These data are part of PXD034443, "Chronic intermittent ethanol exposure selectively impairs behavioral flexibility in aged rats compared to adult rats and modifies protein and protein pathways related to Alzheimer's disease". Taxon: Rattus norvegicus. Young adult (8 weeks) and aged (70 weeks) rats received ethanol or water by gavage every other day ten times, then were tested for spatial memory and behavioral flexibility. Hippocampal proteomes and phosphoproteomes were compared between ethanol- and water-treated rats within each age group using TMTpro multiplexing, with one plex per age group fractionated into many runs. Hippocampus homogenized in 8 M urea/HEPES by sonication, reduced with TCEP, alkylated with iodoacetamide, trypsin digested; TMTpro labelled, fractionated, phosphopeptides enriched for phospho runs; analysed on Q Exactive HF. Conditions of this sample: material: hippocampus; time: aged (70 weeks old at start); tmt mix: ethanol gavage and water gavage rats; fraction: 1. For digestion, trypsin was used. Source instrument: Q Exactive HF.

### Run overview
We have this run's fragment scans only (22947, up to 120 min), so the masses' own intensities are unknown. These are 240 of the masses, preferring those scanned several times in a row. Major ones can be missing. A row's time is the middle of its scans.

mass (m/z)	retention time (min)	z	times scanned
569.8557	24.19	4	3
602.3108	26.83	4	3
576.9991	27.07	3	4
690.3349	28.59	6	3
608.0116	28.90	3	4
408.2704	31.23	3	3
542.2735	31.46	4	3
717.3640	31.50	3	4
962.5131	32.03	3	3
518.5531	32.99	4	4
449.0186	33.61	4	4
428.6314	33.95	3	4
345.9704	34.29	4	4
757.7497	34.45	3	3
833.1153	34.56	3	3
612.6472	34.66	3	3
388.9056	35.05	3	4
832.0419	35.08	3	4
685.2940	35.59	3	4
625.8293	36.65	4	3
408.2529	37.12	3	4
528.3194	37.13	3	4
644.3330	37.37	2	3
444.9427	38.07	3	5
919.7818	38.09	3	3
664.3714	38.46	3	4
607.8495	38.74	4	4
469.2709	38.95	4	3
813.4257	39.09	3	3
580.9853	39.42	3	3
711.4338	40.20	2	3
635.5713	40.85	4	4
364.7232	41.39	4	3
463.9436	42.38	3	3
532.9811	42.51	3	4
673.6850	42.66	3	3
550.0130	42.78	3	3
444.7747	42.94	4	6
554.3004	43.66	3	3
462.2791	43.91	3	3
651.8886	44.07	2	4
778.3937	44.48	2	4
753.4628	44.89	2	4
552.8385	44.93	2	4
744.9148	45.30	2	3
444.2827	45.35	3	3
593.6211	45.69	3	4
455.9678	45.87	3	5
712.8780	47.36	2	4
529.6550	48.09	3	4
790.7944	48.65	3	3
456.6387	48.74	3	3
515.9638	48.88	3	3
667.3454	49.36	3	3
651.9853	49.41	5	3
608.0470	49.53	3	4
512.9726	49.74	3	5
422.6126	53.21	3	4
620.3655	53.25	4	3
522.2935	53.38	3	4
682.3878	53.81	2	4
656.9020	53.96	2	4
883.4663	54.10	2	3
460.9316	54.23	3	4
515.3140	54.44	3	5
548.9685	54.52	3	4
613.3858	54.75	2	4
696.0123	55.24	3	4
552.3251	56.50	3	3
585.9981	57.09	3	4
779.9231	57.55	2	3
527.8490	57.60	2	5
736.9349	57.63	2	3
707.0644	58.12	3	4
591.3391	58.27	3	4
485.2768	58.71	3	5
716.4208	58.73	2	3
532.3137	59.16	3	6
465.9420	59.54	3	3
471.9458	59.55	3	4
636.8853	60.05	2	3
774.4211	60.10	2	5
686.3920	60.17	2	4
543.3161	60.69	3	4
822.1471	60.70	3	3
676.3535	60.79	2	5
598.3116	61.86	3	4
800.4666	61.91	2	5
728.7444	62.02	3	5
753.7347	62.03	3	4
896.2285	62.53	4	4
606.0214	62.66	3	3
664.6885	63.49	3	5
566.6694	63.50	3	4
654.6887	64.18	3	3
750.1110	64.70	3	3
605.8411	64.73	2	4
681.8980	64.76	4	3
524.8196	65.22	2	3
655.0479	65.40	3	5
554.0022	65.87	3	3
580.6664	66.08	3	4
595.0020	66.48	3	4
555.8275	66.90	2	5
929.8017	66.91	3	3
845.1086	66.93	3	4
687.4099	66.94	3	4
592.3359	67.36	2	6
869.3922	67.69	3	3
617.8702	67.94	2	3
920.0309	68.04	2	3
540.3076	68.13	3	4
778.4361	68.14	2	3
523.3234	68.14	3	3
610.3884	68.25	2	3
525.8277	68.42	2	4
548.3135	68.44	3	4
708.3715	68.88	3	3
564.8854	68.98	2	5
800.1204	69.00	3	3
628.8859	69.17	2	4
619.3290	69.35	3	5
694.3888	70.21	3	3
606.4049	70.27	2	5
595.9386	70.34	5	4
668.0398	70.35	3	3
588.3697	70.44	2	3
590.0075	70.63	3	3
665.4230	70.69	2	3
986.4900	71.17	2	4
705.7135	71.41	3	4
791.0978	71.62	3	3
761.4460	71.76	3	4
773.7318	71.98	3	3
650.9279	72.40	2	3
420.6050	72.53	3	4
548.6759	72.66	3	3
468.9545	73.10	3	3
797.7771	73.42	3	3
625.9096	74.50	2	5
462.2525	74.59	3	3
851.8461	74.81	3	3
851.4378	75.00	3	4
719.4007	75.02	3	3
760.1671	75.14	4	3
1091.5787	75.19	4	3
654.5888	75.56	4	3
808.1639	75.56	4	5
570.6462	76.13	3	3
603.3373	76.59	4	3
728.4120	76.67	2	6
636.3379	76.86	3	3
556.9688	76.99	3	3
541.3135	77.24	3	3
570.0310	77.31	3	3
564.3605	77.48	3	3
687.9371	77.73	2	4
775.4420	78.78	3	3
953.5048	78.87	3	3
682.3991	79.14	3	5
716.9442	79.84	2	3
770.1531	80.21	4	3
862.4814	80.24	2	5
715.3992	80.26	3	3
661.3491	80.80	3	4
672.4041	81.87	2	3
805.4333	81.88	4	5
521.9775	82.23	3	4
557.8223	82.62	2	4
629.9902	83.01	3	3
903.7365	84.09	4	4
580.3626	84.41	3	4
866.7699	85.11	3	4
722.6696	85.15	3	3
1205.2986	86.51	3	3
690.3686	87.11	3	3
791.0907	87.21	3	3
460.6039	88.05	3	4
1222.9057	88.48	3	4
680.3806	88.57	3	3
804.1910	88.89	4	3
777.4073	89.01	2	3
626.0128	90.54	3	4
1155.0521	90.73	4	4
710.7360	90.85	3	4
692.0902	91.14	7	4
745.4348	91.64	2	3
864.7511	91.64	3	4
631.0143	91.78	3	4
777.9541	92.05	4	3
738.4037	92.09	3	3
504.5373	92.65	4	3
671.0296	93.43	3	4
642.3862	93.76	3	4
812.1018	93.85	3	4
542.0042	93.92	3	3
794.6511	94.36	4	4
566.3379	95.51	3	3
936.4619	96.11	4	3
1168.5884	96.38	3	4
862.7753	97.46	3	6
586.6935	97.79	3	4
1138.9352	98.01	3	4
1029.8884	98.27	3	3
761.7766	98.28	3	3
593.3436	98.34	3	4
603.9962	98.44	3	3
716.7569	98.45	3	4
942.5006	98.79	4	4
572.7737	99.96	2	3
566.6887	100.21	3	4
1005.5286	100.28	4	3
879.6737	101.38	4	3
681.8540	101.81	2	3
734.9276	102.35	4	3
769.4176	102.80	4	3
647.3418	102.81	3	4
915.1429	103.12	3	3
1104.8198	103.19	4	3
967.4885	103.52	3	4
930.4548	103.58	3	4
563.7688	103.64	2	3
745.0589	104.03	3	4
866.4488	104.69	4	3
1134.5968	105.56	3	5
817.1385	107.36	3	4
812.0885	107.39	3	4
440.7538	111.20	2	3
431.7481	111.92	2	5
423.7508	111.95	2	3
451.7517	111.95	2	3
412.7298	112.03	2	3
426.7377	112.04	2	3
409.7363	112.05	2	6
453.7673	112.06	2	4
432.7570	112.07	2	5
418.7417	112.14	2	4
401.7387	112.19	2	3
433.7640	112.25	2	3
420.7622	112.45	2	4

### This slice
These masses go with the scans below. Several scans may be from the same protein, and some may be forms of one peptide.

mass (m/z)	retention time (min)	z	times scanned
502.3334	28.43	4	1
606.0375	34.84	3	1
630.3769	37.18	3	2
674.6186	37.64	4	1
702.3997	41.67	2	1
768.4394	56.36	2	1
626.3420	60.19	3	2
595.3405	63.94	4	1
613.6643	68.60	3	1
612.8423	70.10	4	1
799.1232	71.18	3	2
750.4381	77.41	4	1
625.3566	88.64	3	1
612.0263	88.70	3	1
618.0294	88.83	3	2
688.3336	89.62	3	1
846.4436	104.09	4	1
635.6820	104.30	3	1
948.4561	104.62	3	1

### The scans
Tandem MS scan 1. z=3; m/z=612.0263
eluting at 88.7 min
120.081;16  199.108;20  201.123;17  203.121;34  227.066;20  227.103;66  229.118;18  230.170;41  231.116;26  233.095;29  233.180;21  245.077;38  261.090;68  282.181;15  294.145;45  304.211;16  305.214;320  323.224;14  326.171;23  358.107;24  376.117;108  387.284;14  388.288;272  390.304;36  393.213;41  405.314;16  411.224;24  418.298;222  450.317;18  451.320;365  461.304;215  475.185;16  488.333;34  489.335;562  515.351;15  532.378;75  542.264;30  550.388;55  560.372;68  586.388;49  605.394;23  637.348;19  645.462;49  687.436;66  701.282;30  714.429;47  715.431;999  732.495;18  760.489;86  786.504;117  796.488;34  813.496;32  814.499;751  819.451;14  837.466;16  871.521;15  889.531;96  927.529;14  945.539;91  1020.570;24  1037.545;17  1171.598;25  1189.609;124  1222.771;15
Peptide: no peptide assigned

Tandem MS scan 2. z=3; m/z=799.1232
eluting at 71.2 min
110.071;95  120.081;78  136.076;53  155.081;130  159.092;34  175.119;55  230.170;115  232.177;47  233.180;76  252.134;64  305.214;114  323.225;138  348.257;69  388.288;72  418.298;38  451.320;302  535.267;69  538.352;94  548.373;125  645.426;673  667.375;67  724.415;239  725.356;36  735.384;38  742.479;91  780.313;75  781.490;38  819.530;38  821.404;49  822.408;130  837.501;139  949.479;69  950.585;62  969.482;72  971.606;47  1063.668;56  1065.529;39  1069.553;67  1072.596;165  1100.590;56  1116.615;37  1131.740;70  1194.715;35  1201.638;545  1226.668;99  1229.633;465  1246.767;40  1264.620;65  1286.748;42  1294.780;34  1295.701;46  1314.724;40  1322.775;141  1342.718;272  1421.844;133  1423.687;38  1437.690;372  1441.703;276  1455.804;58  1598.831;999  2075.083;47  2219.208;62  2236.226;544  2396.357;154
Peptide: (tmtpro)-DDISVDSLDFTK(tmtpro)K(tmtpro) (high)
Annotated peaks: 120.081 [Imm-F], 305.214 [whole tag], 451.320 [y1], 535.267 [b2], 735.384 [b4], 949.479 [b6], 1131.740 [y4], 1246.767 [y5], 1264.620 [b9]

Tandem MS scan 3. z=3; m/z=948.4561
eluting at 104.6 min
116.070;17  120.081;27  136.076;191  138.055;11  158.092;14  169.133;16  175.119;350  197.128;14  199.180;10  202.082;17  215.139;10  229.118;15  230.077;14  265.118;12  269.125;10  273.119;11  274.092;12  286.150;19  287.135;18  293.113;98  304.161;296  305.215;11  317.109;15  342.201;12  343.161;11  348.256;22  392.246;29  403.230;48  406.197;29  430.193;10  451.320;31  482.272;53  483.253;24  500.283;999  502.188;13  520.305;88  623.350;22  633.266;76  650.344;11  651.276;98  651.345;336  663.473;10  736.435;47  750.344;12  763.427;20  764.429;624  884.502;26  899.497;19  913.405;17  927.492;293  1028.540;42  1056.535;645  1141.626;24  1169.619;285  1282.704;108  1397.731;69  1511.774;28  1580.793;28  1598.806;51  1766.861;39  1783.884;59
Peptide: (tmtpro)-SQMIYEIIDNSQGFYVC(triox)PVER (high)
Annotated peaks: 120.081 [Imm-F], 136.076 [Imm-Y], 158.092 [y1-NH3], 169.133 [internal-PV-CO], 175.119 [y1], 197.128 [internal-PV], 202.082 [internal-NS], 229.118 [internal-ID], 230.077 [internal-DN], 265.118 [internal-YE-CO], 273.119 [internal-SQG], 286.150 [y2-H2O], 287.135 [y2-NH3], 293.113 [internal-YE], 304.161 [y2], 305.215 [whole tag], 317.109 [internal-DNS], 342.201 [internal-IID], 343.161 [internal-IDN], 392.246 [b1], 403.230 [y3], 406.197 [internal-IYE], 430.193 [internal-IDNS], 482.272 [y4-H2O], 483.253 [y4-NH3], 500.283 [y4], 520.305 [b2], 623.350 [a3], 633.266 [y5-H2O], 651.276 [y5], 651.345 [b3], 736.435 [a4], 750.344 [y6], 764.429 [b4], 899.497 [a5], 913.405 [y7], 927.492 [b5], 1028.540 [a6], 1056.535 [b6], 1141.626 [a7], 1169.619 [b7], 1282.704 [b8], 1397.731 [b9], 1511.774 [b10], 1580.793 [b11-H2O], 1598.806 [b11], 1766.861 [b13-NH3], 1783.884 [b13]

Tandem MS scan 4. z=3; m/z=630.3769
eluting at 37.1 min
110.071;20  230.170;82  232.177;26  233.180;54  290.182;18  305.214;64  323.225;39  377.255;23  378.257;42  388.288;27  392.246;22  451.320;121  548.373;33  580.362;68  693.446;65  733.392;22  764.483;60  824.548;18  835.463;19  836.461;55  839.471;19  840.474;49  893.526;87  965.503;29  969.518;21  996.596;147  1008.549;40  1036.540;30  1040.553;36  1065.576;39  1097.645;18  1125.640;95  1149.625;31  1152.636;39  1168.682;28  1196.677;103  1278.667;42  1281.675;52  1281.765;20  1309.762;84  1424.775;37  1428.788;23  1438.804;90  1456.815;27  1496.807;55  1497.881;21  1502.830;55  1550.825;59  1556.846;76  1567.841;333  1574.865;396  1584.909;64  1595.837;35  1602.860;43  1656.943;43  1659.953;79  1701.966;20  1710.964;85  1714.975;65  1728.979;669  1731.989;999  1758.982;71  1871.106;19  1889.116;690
Peptide: (tmtpro)-SK(tmtpro)GDEALEK(tmtpro) (very high)
Annotated peaks: 305.214 [whole tag], 392.246 [b1], 451.320 [y1], 580.362 [y2], 693.446 [y3], 764.483 [y4], 824.548 [b2], 893.526 [y5], 996.596 [b4], 1008.549 [y6], 1065.576 [y7], 1097.645 [a5], 1125.640 [b5], 1168.682 [a6], 1196.677 [b6], 1281.765 [a7], 1309.762 [b7], 1438.804 [b8], 1497.881 [y8], 1889.116 [precursor]

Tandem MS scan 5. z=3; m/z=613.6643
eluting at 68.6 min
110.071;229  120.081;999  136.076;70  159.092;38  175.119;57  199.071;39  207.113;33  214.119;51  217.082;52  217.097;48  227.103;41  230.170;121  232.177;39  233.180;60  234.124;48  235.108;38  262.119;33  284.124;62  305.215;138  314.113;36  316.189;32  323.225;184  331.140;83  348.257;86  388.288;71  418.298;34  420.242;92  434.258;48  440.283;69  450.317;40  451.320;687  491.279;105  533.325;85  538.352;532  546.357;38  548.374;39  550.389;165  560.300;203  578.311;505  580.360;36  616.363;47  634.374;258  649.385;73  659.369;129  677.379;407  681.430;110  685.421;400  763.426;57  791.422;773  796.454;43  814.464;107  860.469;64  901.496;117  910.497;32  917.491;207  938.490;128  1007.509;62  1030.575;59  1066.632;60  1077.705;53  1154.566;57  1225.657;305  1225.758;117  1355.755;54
Peptide: (tmtpro)-DASVNFSEFSK(tmtpro) (very high)
Annotated peaks: 120.081 [Imm-F], 199.071 [internal-SE-H2O], 207.113 [internal-FS-CO], 214.119 [internal-VN], 217.082 [internal-SE], 217.097 [internal-FS-H2O], 234.124 [internal-NF-CO], 235.108 [internal-FS], 262.119 [internal-NF], 305.215 [whole tag], 420.242 [b1], 451.320 [y1], 491.279 [b2], 538.352 [y2], 560.300 [b3-H2O], 578.311 [b3], 649.385 [a4], 659.369 [b4-H2O], 677.379 [b4], 685.421 [y3], 763.426 [a5], 791.422 [b5], 796.454 [y4-H2O], 814.464 [y4], 901.496 [y5], 910.497 [a6], 938.490 [b6], 1007.509 [b7-H2O], 1154.566 [b8]

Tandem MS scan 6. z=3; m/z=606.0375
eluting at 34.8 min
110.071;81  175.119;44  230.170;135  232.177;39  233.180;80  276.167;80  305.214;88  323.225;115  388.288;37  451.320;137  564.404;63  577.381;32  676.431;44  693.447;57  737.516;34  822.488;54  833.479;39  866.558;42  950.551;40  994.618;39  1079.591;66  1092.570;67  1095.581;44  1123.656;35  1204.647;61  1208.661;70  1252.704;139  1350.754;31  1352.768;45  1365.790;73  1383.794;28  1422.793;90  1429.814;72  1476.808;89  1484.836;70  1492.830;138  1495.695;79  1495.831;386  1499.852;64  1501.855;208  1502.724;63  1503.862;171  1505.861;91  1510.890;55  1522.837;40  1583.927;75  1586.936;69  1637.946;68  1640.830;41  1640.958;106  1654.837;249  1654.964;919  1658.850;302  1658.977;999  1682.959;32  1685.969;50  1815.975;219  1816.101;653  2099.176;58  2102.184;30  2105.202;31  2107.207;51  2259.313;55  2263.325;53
Peptide: (tmtpro)-K(tmtpro)EQEELK(tmtpro) (high)
Annotated peaks: 305.214 [whole tag], 451.320 [y1], 564.404 [y2], 693.447 [y3], 737.516 [b1], 822.488 [y4], 866.558 [b2], 950.551 [y5], 994.618 [b3], 1079.591 [y6], 1123.656 [b4], 1252.704 [b5], 1365.790 [b6], 1816.101 [precursor]

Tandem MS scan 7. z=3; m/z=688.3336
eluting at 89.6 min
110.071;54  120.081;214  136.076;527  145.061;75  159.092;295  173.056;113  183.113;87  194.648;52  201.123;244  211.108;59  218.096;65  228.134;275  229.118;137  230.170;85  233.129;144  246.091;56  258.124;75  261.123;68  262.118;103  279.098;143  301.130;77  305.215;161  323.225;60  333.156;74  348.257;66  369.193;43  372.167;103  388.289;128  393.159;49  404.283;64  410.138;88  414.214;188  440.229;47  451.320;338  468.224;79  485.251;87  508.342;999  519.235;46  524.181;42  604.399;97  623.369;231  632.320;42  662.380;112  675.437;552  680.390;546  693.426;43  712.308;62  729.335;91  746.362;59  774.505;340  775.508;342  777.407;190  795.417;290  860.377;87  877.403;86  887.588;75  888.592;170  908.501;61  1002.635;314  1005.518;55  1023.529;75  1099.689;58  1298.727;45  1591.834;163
Peptide: LNWAFNMYDLDGDGK(tmtpro) (very high)
Annotated peaks: 120.081 [Imm-F], 136.076 [Imm-Y], 145.061 [internal-DG-CO], 159.092 [Imm-W], 173.056 [internal-DG], 201.123 [internal-DL-CO], 211.108 [b2-NH3], 218.096 [internal-NM-CO], 228.134 [b2], 229.118 [internal-DL], 246.091 [internal-NM], 258.124 [internal-WA], 262.118 [internal-FN], 279.098 [internal-YD], 301.130 [internal-NW], 305.215 [whole tag], 333.156 [internal-AFN], 372.167 [internal-NWA], 393.159 [internal-FNM], 410.138 [internal-MYD], 414.214 [b3], 451.320 [y1], 468.224 [b4-NH3], 485.251 [b4], 508.342 [y2], 519.235 [internal-NWAF], 524.181 [internal-NMYD], 623.369 [y3], 632.320 [b5], 662.380 [y4-H2O], 680.390 [y4], 729.335 [b6-NH3], 746.362 [b6], 777.407 [y5-H2O], 795.417 [y5], 860.377 [b7-NH3], 877.403 [b7], 908.501 [y6], 1005.518 [y7-H2O], 1023.529 [y7]

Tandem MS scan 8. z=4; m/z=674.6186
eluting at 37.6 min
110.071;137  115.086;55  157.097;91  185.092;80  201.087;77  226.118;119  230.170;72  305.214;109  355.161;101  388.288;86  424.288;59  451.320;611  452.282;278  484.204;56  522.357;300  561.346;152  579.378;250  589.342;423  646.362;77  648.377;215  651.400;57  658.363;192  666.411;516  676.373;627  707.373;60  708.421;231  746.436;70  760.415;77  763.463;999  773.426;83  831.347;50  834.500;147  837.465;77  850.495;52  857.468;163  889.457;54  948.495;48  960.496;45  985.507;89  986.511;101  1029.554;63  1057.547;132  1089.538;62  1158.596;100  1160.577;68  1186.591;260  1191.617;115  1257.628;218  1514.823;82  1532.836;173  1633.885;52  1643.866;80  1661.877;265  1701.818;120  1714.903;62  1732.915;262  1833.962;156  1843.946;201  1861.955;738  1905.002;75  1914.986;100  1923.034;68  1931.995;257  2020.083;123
Peptide: (tmtpro)-FHSPPDK(tmtpro)DEAEAPSQK(tmtpro) (very high)
Annotated peaks: 110.071 [Imm-H], 157.097 [internal-SP-CO], 185.092 [internal-SP], 201.087 [internal-EA], 305.214 [whole tag], 424.288 [a1], 451.320 [y1], 452.282 [b1], 561.346 [a2], 579.378 [y2], 589.342 [b2], 648.377 [a3], 658.363 [b3-H2O], 666.411 [y3], 676.373 [b3], 746.436 [y4-NH3], 760.415 [internal-PDK(tmtpro)D], 763.463 [y4], 773.426 [b4], 834.500 [y5], 857.468 [internal-PPDK(tmtpro)D], 889.457 [internal-PDK(tmtpro)DE], 960.496 [internal-PDK(tmtpro)DEA], 985.507 [b6], 986.511 [internal-PPDK(tmtpro)DE], 1514.823 [b8-H2O], 1532.836 [b8], 1633.885 [a9], 1643.866 [b9-H2O], 1661.877 [b9], 1714.903 [b10-H2O], 1732.915 [b10], 1833.962 [a11], 1843.946 [b11-H2O], 1861.955 [b11], 1914.986 [b12-H2O], 1923.034 [y12], 2020.083 [y13]

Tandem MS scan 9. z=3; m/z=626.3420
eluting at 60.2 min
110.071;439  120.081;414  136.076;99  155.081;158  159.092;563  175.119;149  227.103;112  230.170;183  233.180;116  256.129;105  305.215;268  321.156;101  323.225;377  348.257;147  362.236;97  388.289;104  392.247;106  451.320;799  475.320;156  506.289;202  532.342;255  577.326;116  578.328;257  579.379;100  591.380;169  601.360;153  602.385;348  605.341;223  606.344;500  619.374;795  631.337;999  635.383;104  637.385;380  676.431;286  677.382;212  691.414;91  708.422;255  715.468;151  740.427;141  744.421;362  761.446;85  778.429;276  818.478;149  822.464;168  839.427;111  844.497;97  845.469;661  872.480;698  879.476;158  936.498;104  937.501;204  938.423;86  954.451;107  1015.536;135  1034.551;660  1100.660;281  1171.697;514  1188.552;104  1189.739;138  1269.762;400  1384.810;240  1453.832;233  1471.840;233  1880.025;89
Peptide: (tmtpro)-GLGSPEPGTTAPYLGR (high)
Annotated peaks: 136.076 [Imm-Y], 175.119 [y1], 305.215 [whole tag], 362.236 [b1], 475.320 [b2], 532.342 [b3], 591.380 [a4], 601.360 [b4-H2O], 605.341 [y5], 619.374 [b4], 845.469 [b6]

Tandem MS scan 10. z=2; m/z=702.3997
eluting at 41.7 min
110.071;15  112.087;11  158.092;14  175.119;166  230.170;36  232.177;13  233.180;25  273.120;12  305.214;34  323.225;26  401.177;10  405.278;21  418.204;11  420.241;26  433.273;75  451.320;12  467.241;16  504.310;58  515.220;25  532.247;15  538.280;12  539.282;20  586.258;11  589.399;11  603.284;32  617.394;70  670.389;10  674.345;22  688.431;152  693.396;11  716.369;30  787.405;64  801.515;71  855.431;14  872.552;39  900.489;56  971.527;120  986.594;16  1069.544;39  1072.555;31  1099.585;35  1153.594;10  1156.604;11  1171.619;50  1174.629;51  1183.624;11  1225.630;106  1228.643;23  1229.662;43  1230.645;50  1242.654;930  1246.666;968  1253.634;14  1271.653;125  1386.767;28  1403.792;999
Peptide: (tmtpro)-QALAIANQDR (very high)
Annotated peaks: 112.087 [Imm-R-NH3], 158.092 [y1-NH3], 175.119 [y1], 273.120 [y2-NH3], 305.214 [whole tag], 401.177 [y3-NH3], 405.278 [a1], 418.204 [y3], 433.273 [b1], 504.310 [b2], 515.220 [y4-NH3], 532.247 [y4], 586.258 [y5-NH3], 589.399 [a3], 603.284 [y5], 617.394 [b3], 688.431 [b4], 693.396 [precursor-H2O^2], 716.369 [y6], 787.405 [y7], 801.515 [b5], 872.552 [b6], 900.489 [y8], 971.527 [y9], 986.594 [b7], 1403.792 [precursor]

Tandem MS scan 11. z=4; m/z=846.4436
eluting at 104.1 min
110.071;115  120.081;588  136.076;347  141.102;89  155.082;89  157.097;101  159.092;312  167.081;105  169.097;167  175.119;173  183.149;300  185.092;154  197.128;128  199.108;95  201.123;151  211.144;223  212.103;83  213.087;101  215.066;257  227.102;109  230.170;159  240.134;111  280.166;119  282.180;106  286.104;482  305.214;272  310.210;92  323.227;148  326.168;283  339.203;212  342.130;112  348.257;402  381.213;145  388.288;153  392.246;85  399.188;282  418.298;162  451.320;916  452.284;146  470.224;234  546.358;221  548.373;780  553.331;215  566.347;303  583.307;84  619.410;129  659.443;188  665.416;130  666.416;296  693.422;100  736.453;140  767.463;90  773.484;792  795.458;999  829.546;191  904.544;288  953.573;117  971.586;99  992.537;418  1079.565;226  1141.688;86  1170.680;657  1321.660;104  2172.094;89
Peptide: (tmtpro)-FTLEPEDQGPLDIEWLISPSDNQK(tmtpro) at M+3 (high)
Annotated peaks: 120.081 [Imm-F], 159.092 [Imm-W], 305.214 [whole tag], 342.130 [internal-PED], 451.320 [y1], 452.284 [b1], 553.331 [b2], 666.416 [b3], 693.422 [y3], 767.463 [a4], 795.458 [b4], 992.537 [y6], 1079.565 [y7], 1321.660 [b9]

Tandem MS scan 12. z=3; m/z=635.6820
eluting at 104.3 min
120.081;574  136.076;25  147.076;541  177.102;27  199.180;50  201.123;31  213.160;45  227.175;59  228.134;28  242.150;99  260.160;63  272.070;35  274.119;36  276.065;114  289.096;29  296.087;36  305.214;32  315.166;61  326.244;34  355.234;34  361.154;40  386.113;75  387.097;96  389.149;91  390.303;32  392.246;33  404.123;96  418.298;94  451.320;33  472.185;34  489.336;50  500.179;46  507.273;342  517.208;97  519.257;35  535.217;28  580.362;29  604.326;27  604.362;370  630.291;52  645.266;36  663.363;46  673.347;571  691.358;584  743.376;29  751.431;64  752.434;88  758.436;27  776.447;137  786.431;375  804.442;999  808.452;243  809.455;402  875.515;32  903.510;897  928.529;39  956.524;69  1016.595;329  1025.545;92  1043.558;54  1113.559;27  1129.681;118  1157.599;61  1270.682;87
Peptide: (tmtpro)-SDPSIVLLLQC(cam)DIQ (very high)
Annotated peaks: 147.076 [y1], 199.180 [internal-LL-CO], 201.123 [internal-SI], 213.160 [internal-IV], 227.175 [internal-LL], 242.150 [y2-H2O], 260.160 [y2], 276.065 [internal-C(cam)D], 289.096 [internal-QC(cam)], 305.214 [whole tag], 326.244 [internal-IVL], 355.234 [internal-LLQ], 389.149 [internal-C(cam)DI], 392.246 [b1], 404.123 [internal-QC(cam)D], 507.273 [b2], 517.208 [y4-H2O], 535.217 [y4], 604.326 [b3], 645.266 [y5-H2O], 663.363 [a4], 673.347 [b4-H2O], 691.358 [b4], 776.447 [a5], 786.431 [b5-H2O], 804.442 [b5], 875.515 [a6], 903.510 [b6], 1016.595 [b7], 1129.681 [b8]

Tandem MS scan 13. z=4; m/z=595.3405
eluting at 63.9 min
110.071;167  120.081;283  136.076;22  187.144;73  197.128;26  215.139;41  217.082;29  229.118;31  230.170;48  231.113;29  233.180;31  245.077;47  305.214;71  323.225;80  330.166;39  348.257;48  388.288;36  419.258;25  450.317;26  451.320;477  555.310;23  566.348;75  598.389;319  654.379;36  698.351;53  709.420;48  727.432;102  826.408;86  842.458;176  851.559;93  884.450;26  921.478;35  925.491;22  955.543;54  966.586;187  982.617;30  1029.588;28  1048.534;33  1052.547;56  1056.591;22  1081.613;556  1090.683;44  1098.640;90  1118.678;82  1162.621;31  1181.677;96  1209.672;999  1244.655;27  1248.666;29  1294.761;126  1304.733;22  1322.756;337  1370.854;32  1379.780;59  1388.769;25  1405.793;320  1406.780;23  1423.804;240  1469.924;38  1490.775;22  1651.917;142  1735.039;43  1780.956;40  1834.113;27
Peptide: (tmtpro)-NK(tmtpro)DDQITLDEFK(tmtpro) (very high)
Annotated peaks: 120.081 [Imm-F], 187.144 [internal-IT-CO], 197.128 [internal-IT-H2O], 215.139 [internal-IT], 217.082 [internal-DE-CO], 229.118 [internal-LD], 245.077 [internal-DE], 305.214 [whole tag], 330.166 [internal-TLD], 419.258 [b1], 451.320 [y1], 598.389 [y2], 709.420 [y3-H2O], 727.432 [y3], 842.458 [y4], 851.559 [b2], 955.543 [y5], 966.586 [b3], 1056.591 [y6], 1081.613 [b4], 1181.677 [a5], 1209.672 [b5], 1294.761 [a6], 1322.756 [b6], 1405.793 [b7-H2O], 1406.780 [b7-NH3], 1423.804 [b7], 1651.917 [b9], 1780.956 [b10]

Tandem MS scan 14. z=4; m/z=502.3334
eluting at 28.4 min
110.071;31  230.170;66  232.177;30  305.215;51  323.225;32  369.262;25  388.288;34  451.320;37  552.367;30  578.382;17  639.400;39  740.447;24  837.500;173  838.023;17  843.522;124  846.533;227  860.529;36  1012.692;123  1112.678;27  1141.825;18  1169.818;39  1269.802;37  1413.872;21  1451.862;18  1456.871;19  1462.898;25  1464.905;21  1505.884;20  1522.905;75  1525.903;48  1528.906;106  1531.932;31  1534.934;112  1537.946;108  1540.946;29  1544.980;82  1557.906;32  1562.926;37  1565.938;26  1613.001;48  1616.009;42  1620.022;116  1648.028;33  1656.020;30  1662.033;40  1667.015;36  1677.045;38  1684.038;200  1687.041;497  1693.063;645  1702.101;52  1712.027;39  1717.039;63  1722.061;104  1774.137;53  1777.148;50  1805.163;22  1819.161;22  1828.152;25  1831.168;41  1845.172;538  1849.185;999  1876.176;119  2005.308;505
Peptide: (tmtpro)-K(tmtpro)PK(tmtpro)TSTK(tmtpro) (high)
Annotated peaks: 305.215 [whole tag], 369.262 [b1^2], 451.320 [y1], 552.367 [y2], 639.400 [y3], 740.447 [y4], 1269.802 [y6]

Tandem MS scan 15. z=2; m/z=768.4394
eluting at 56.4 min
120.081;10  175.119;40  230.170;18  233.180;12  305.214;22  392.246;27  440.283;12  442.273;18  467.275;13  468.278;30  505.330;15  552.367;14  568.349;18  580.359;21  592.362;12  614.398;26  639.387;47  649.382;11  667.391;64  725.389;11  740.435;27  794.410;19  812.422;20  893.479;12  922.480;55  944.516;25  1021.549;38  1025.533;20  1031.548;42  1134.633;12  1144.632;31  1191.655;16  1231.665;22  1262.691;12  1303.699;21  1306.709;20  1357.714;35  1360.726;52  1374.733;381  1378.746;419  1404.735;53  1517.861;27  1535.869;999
Peptide: (tmtpro)-SLSGSGEVLGAVR (high)
Annotated peaks: 175.119 [y1], 305.214 [whole tag], 392.246 [b1], 505.330 [b2], 592.362 [b3], 614.398 [y6], 649.382 [b4], 922.480 [b7], 944.516 [y10], 1021.549 [b8], 1031.548 [y11], 1134.633 [b9], 1144.632 [y12], 1191.655 [b10], 1262.691 [b11], 1535.869 [precursor]

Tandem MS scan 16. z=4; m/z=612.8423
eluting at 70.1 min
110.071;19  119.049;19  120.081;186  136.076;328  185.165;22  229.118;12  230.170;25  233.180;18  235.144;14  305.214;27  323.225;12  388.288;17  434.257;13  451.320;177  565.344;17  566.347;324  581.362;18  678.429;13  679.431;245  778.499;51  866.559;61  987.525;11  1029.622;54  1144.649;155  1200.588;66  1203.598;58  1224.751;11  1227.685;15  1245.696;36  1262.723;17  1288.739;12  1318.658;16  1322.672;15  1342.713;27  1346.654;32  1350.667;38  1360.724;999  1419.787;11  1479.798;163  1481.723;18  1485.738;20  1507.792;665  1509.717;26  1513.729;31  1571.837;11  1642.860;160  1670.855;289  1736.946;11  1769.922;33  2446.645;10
Peptide: (tmtpro)-EK(tmtpro)YDTDFYVLDK(tmtpro) (very high)
Annotated peaks: 120.081 [Imm-F], 136.076 [Imm-Y], 229.118 [internal-LD], 305.214 [whole tag], 434.257 [b1], 451.320 [y1], 566.347 [y2], 679.431 [y3], 778.499 [y4], 866.559 [b2], 1029.622 [b3], 1144.649 [b4], 1227.685 [b5-H2O], 1245.696 [b5], 1342.713 [b6-H2O], 1360.724 [b6], 1479.798 [a7], 1507.792 [b7], 1642.860 [a8], 1670.855 [b8], 1769.922 [b9]

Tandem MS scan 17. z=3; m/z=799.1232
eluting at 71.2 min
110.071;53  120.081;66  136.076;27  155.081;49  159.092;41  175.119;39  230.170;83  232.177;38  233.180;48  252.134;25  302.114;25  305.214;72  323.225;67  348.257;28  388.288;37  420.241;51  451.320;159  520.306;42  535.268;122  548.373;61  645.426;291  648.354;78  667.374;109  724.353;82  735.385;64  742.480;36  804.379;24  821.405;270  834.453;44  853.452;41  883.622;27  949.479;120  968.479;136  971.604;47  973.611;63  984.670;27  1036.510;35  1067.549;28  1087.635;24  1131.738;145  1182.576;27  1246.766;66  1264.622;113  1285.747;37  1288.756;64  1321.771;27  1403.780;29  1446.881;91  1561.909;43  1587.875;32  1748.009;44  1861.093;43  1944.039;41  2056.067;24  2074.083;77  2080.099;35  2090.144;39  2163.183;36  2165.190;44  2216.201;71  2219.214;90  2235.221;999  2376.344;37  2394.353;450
The same precursor as scan 2 and at about the same time. Shared peaks include that scan's b2, b4, b6, b9, y1, y4 and y5.
Peptide: (tmtpro)-DDISVDSLDFTK(tmtpro)K(tmtpro) (very high)
Annotated peaks: 120.081 [Imm-F], 305.214 [whole tag], 420.241 [b1], 451.320 [y1], 535.268 [b2], 648.354 [b3], 735.385 [b4], 834.453 [b5], 883.622 [y2], 949.479 [b6], 984.670 [y3], 1036.510 [b7], 1131.738 [y4], 1246.766 [y5], 1264.622 [b9], 1446.881 [y7], 1561.909 [y8], 1748.009 [y10], 1861.093 [y11]
Probably mixed in: (tmtpro)-NTFWDVDGSM(ox)VPPEWHR/3 at m/z 798.38, with 175.119 [y1], 520.306 [b2], 667.374 [b3], 724.353 [y5], 821.405 [y6], 853.452 [b4], 968.479 [b5], 1067.549 [b6], 1182.576 [b7]

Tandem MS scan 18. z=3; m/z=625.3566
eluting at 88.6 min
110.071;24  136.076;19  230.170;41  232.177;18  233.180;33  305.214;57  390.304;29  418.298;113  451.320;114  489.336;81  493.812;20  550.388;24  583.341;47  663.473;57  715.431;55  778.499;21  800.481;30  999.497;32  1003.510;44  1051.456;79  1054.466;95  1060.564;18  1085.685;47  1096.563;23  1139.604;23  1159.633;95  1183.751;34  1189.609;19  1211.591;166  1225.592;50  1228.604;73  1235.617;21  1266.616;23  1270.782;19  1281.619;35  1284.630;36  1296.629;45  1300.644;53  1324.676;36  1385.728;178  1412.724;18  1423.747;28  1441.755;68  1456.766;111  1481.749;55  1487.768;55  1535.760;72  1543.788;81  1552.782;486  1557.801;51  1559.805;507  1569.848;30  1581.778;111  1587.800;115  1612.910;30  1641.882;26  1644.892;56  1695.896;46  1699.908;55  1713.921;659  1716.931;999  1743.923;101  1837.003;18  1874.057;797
Peptide: (tmtpro)-LAPEVMEDLVK(tmtpro), carrying a sodium ion in place of a proton (+21.982 Da) at an undetermined site (high)
Annotated peaks: 305.214 [whole tag], 390.304 [a1], 418.298 [b1], 451.320 [y1], 489.336 [b2], 550.388 [y2], 663.473 [y3], 715.431 [b4], 778.499 [y4], 1060.564 [y6], 1096.563 [b7], 1159.633 [y7], 1211.591 [b8], 1324.676 [b9], 1385.728 [y9], 1423.747 [b10], 1456.766 [y10], 1874.057 [precursor]

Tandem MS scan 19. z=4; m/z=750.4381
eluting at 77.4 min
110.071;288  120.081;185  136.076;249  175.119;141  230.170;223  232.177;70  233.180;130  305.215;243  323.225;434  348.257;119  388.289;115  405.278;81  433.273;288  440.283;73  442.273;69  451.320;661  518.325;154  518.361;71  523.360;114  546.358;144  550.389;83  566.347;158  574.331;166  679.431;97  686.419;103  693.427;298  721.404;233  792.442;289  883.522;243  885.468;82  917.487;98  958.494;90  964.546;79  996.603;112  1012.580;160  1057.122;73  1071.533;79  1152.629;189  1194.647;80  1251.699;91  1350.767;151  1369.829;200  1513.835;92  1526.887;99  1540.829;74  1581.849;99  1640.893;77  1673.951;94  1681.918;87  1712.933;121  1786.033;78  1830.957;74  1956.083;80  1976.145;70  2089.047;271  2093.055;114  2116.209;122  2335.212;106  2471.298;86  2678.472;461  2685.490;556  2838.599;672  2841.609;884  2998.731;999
Peptide: (tmtpro)-QLLDLNLTLQHLQAAHADLIK(tmtpro) + a sodium ion in place of a proton (+21.982 Da) (site open) (low)
Annotated peaks: 110.071 [Imm-H], 305.215 [whole tag], 405.278 [a1], 433.273 [b1], 451.320 [y1], 518.361 [a2], 546.358 [b2], 964.546 [b14^2], 1152.629 [b18-H2O^2], 1976.145 [y15], 2998.731 [precursor]

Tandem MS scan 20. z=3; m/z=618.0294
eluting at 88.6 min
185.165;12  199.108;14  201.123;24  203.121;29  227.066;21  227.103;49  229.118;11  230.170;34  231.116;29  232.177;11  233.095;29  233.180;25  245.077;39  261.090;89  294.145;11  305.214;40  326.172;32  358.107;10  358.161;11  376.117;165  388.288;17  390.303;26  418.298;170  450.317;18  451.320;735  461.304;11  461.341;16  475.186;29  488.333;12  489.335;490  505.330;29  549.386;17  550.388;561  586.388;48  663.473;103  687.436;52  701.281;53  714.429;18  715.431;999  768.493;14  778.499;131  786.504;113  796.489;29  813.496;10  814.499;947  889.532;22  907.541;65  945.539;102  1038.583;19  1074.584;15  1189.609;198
Relative to scan 18, this peptide measures about 21.98 Da lighter. Recurring here: that scan's b1, b2, b4, y1, y2, y3 and y4. Moved by the same mass: scan 18's b7 to 1074.584, b8 to 1189.609, y6 to 1038.583.
Peptide: (tmtpro)-LAPEVMEDLVK(tmtpro) (very high)
Annotated peaks: 199.108 [internal-PE-CO], 201.123 [internal-EV-CO], 203.121 [internal-VM-CO], 227.066 [internal-ED-H2O], 227.103 [internal-PE], 229.118 [internal-EV], 231.116 [internal-VM], 233.095 [internal-ME-CO], 245.077 [internal-ED], 261.090 [internal-ME], 305.214 [whole tag], 326.172 [internal-PEV], 358.107 [internal-MED-H2O], 358.161 [internal-EDL], 376.117 [internal-MED], 390.303 [a1], 418.298 [b1], 451.320 [y1], 461.341 [a2], 475.186 [internal-VMED], 489.335 [b2], 550.388 [y2], 586.388 [b3], 663.473 [y3], 687.436 [a4], 701.281 [internal-PEVMED], 715.431 [b4], 778.499 [y4], 786.504 [a5], 796.489 [b5-H2O], 814.499 [b5], 889.532 [y5-H2O], 907.541 [y5], 945.539 [b6], 1038.583 [y6], 1074.584 [b7], 1189.609 [b8]

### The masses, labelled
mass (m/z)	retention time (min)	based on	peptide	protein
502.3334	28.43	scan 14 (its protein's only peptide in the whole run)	(tmtpro)-K(tmtpro)PK(tmtpro)TSTK(tmtpro)	Fsip2 (rests on one peptide)
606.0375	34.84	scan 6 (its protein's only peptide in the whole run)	(tmtpro)-K(tmtpro)EQEELK(tmtpro)	U2surp (rests on one peptide)
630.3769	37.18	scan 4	(tmtpro)-SK(tmtpro)GDEALEK(tmtpro)	Psat1
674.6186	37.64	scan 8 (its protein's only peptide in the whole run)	(tmtpro)-FHSPPDK(tmtpro)DEAEAPSQK(tmtpro)	Xrcc1 (rests on one peptide)
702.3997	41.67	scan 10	(tmtpro)-QALAIANQDR	Bltp3a
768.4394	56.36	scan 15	(tmtpro)-SLSGSGEVLGAVR	Bltp3a
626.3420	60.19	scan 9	(tmtpro)-GLGSPEPGTTAPYLGR	Zdhhc5
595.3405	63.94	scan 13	(tmtpro)-NK(tmtpro)DDQITLDEFK(tmtpro)	Vsnl1
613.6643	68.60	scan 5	(tmtpro)-DASVNFSEFSK(tmtpro)	Hmgb1
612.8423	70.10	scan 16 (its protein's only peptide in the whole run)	(tmtpro)-EK(tmtpro)YDTDFYVLDK(tmtpro)	Dars1 (rests on one peptide)
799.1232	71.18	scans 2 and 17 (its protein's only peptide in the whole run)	(tmtpro)-DDISVDSLDFTK(tmtpro)K(tmtpro)	Ppp2r2c (rests on one peptide)
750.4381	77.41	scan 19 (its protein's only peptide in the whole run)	(tmtpro)-QLLDLNLTLQHLQAAHADLIK(tmtpro) + a sodium ion in place of a proton (+21.982 Da) (site open) (only a guess)	Mmrn2, if the peptide is right (rests on one peptide)
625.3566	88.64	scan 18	(tmtpro)-LAPEVMEDLVK(tmtpro), carrying a sodium ion in place of a proton (+21.982 Da) at an undetermined site	Vsnl1
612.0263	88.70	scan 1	unknown	-
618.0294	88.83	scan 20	(tmtpro)-LAPEVMEDLVK(tmtpro)	Vsnl1
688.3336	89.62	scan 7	LNWAFNMYDLDGDGK(tmtpro)	Vsnl1
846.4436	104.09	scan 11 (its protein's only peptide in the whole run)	(tmtpro)-FTLEPEDQGPLDIEWLISPSDNQK(tmtpro) at M+3	Cxadr (rests on one peptide)
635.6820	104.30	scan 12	(tmtpro)-SDPSIVLLLQC(cam)DIQ	Vsnl1
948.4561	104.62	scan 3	(tmtpro)-SQMIYEIIDNSQGFYVC(triox)PVER	Psat1

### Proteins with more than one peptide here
- Scans 3 and 4: 2 peptides of Phosphoserine aminotransferase (Psat1, A0A0G2KAC0). These scans cover residues 275-295 and 310-318 of its 370 residues.
- Scans 7, 12, 13, 18 and 20: 4 peptides of Visinin-like protein 1 (Vsnl1, P62762). These scans cover residues 8-18, 101-115, 161-172 and 177-190 of its 191 residues.
- Scans 10 and 15: 2 peptides of Bridge-like lipid transfer protein family member 3A (Bltp3a, A0A8I5ZTR4). These scans cover residues 781-793 and 1422-1431 of its 1447 residues.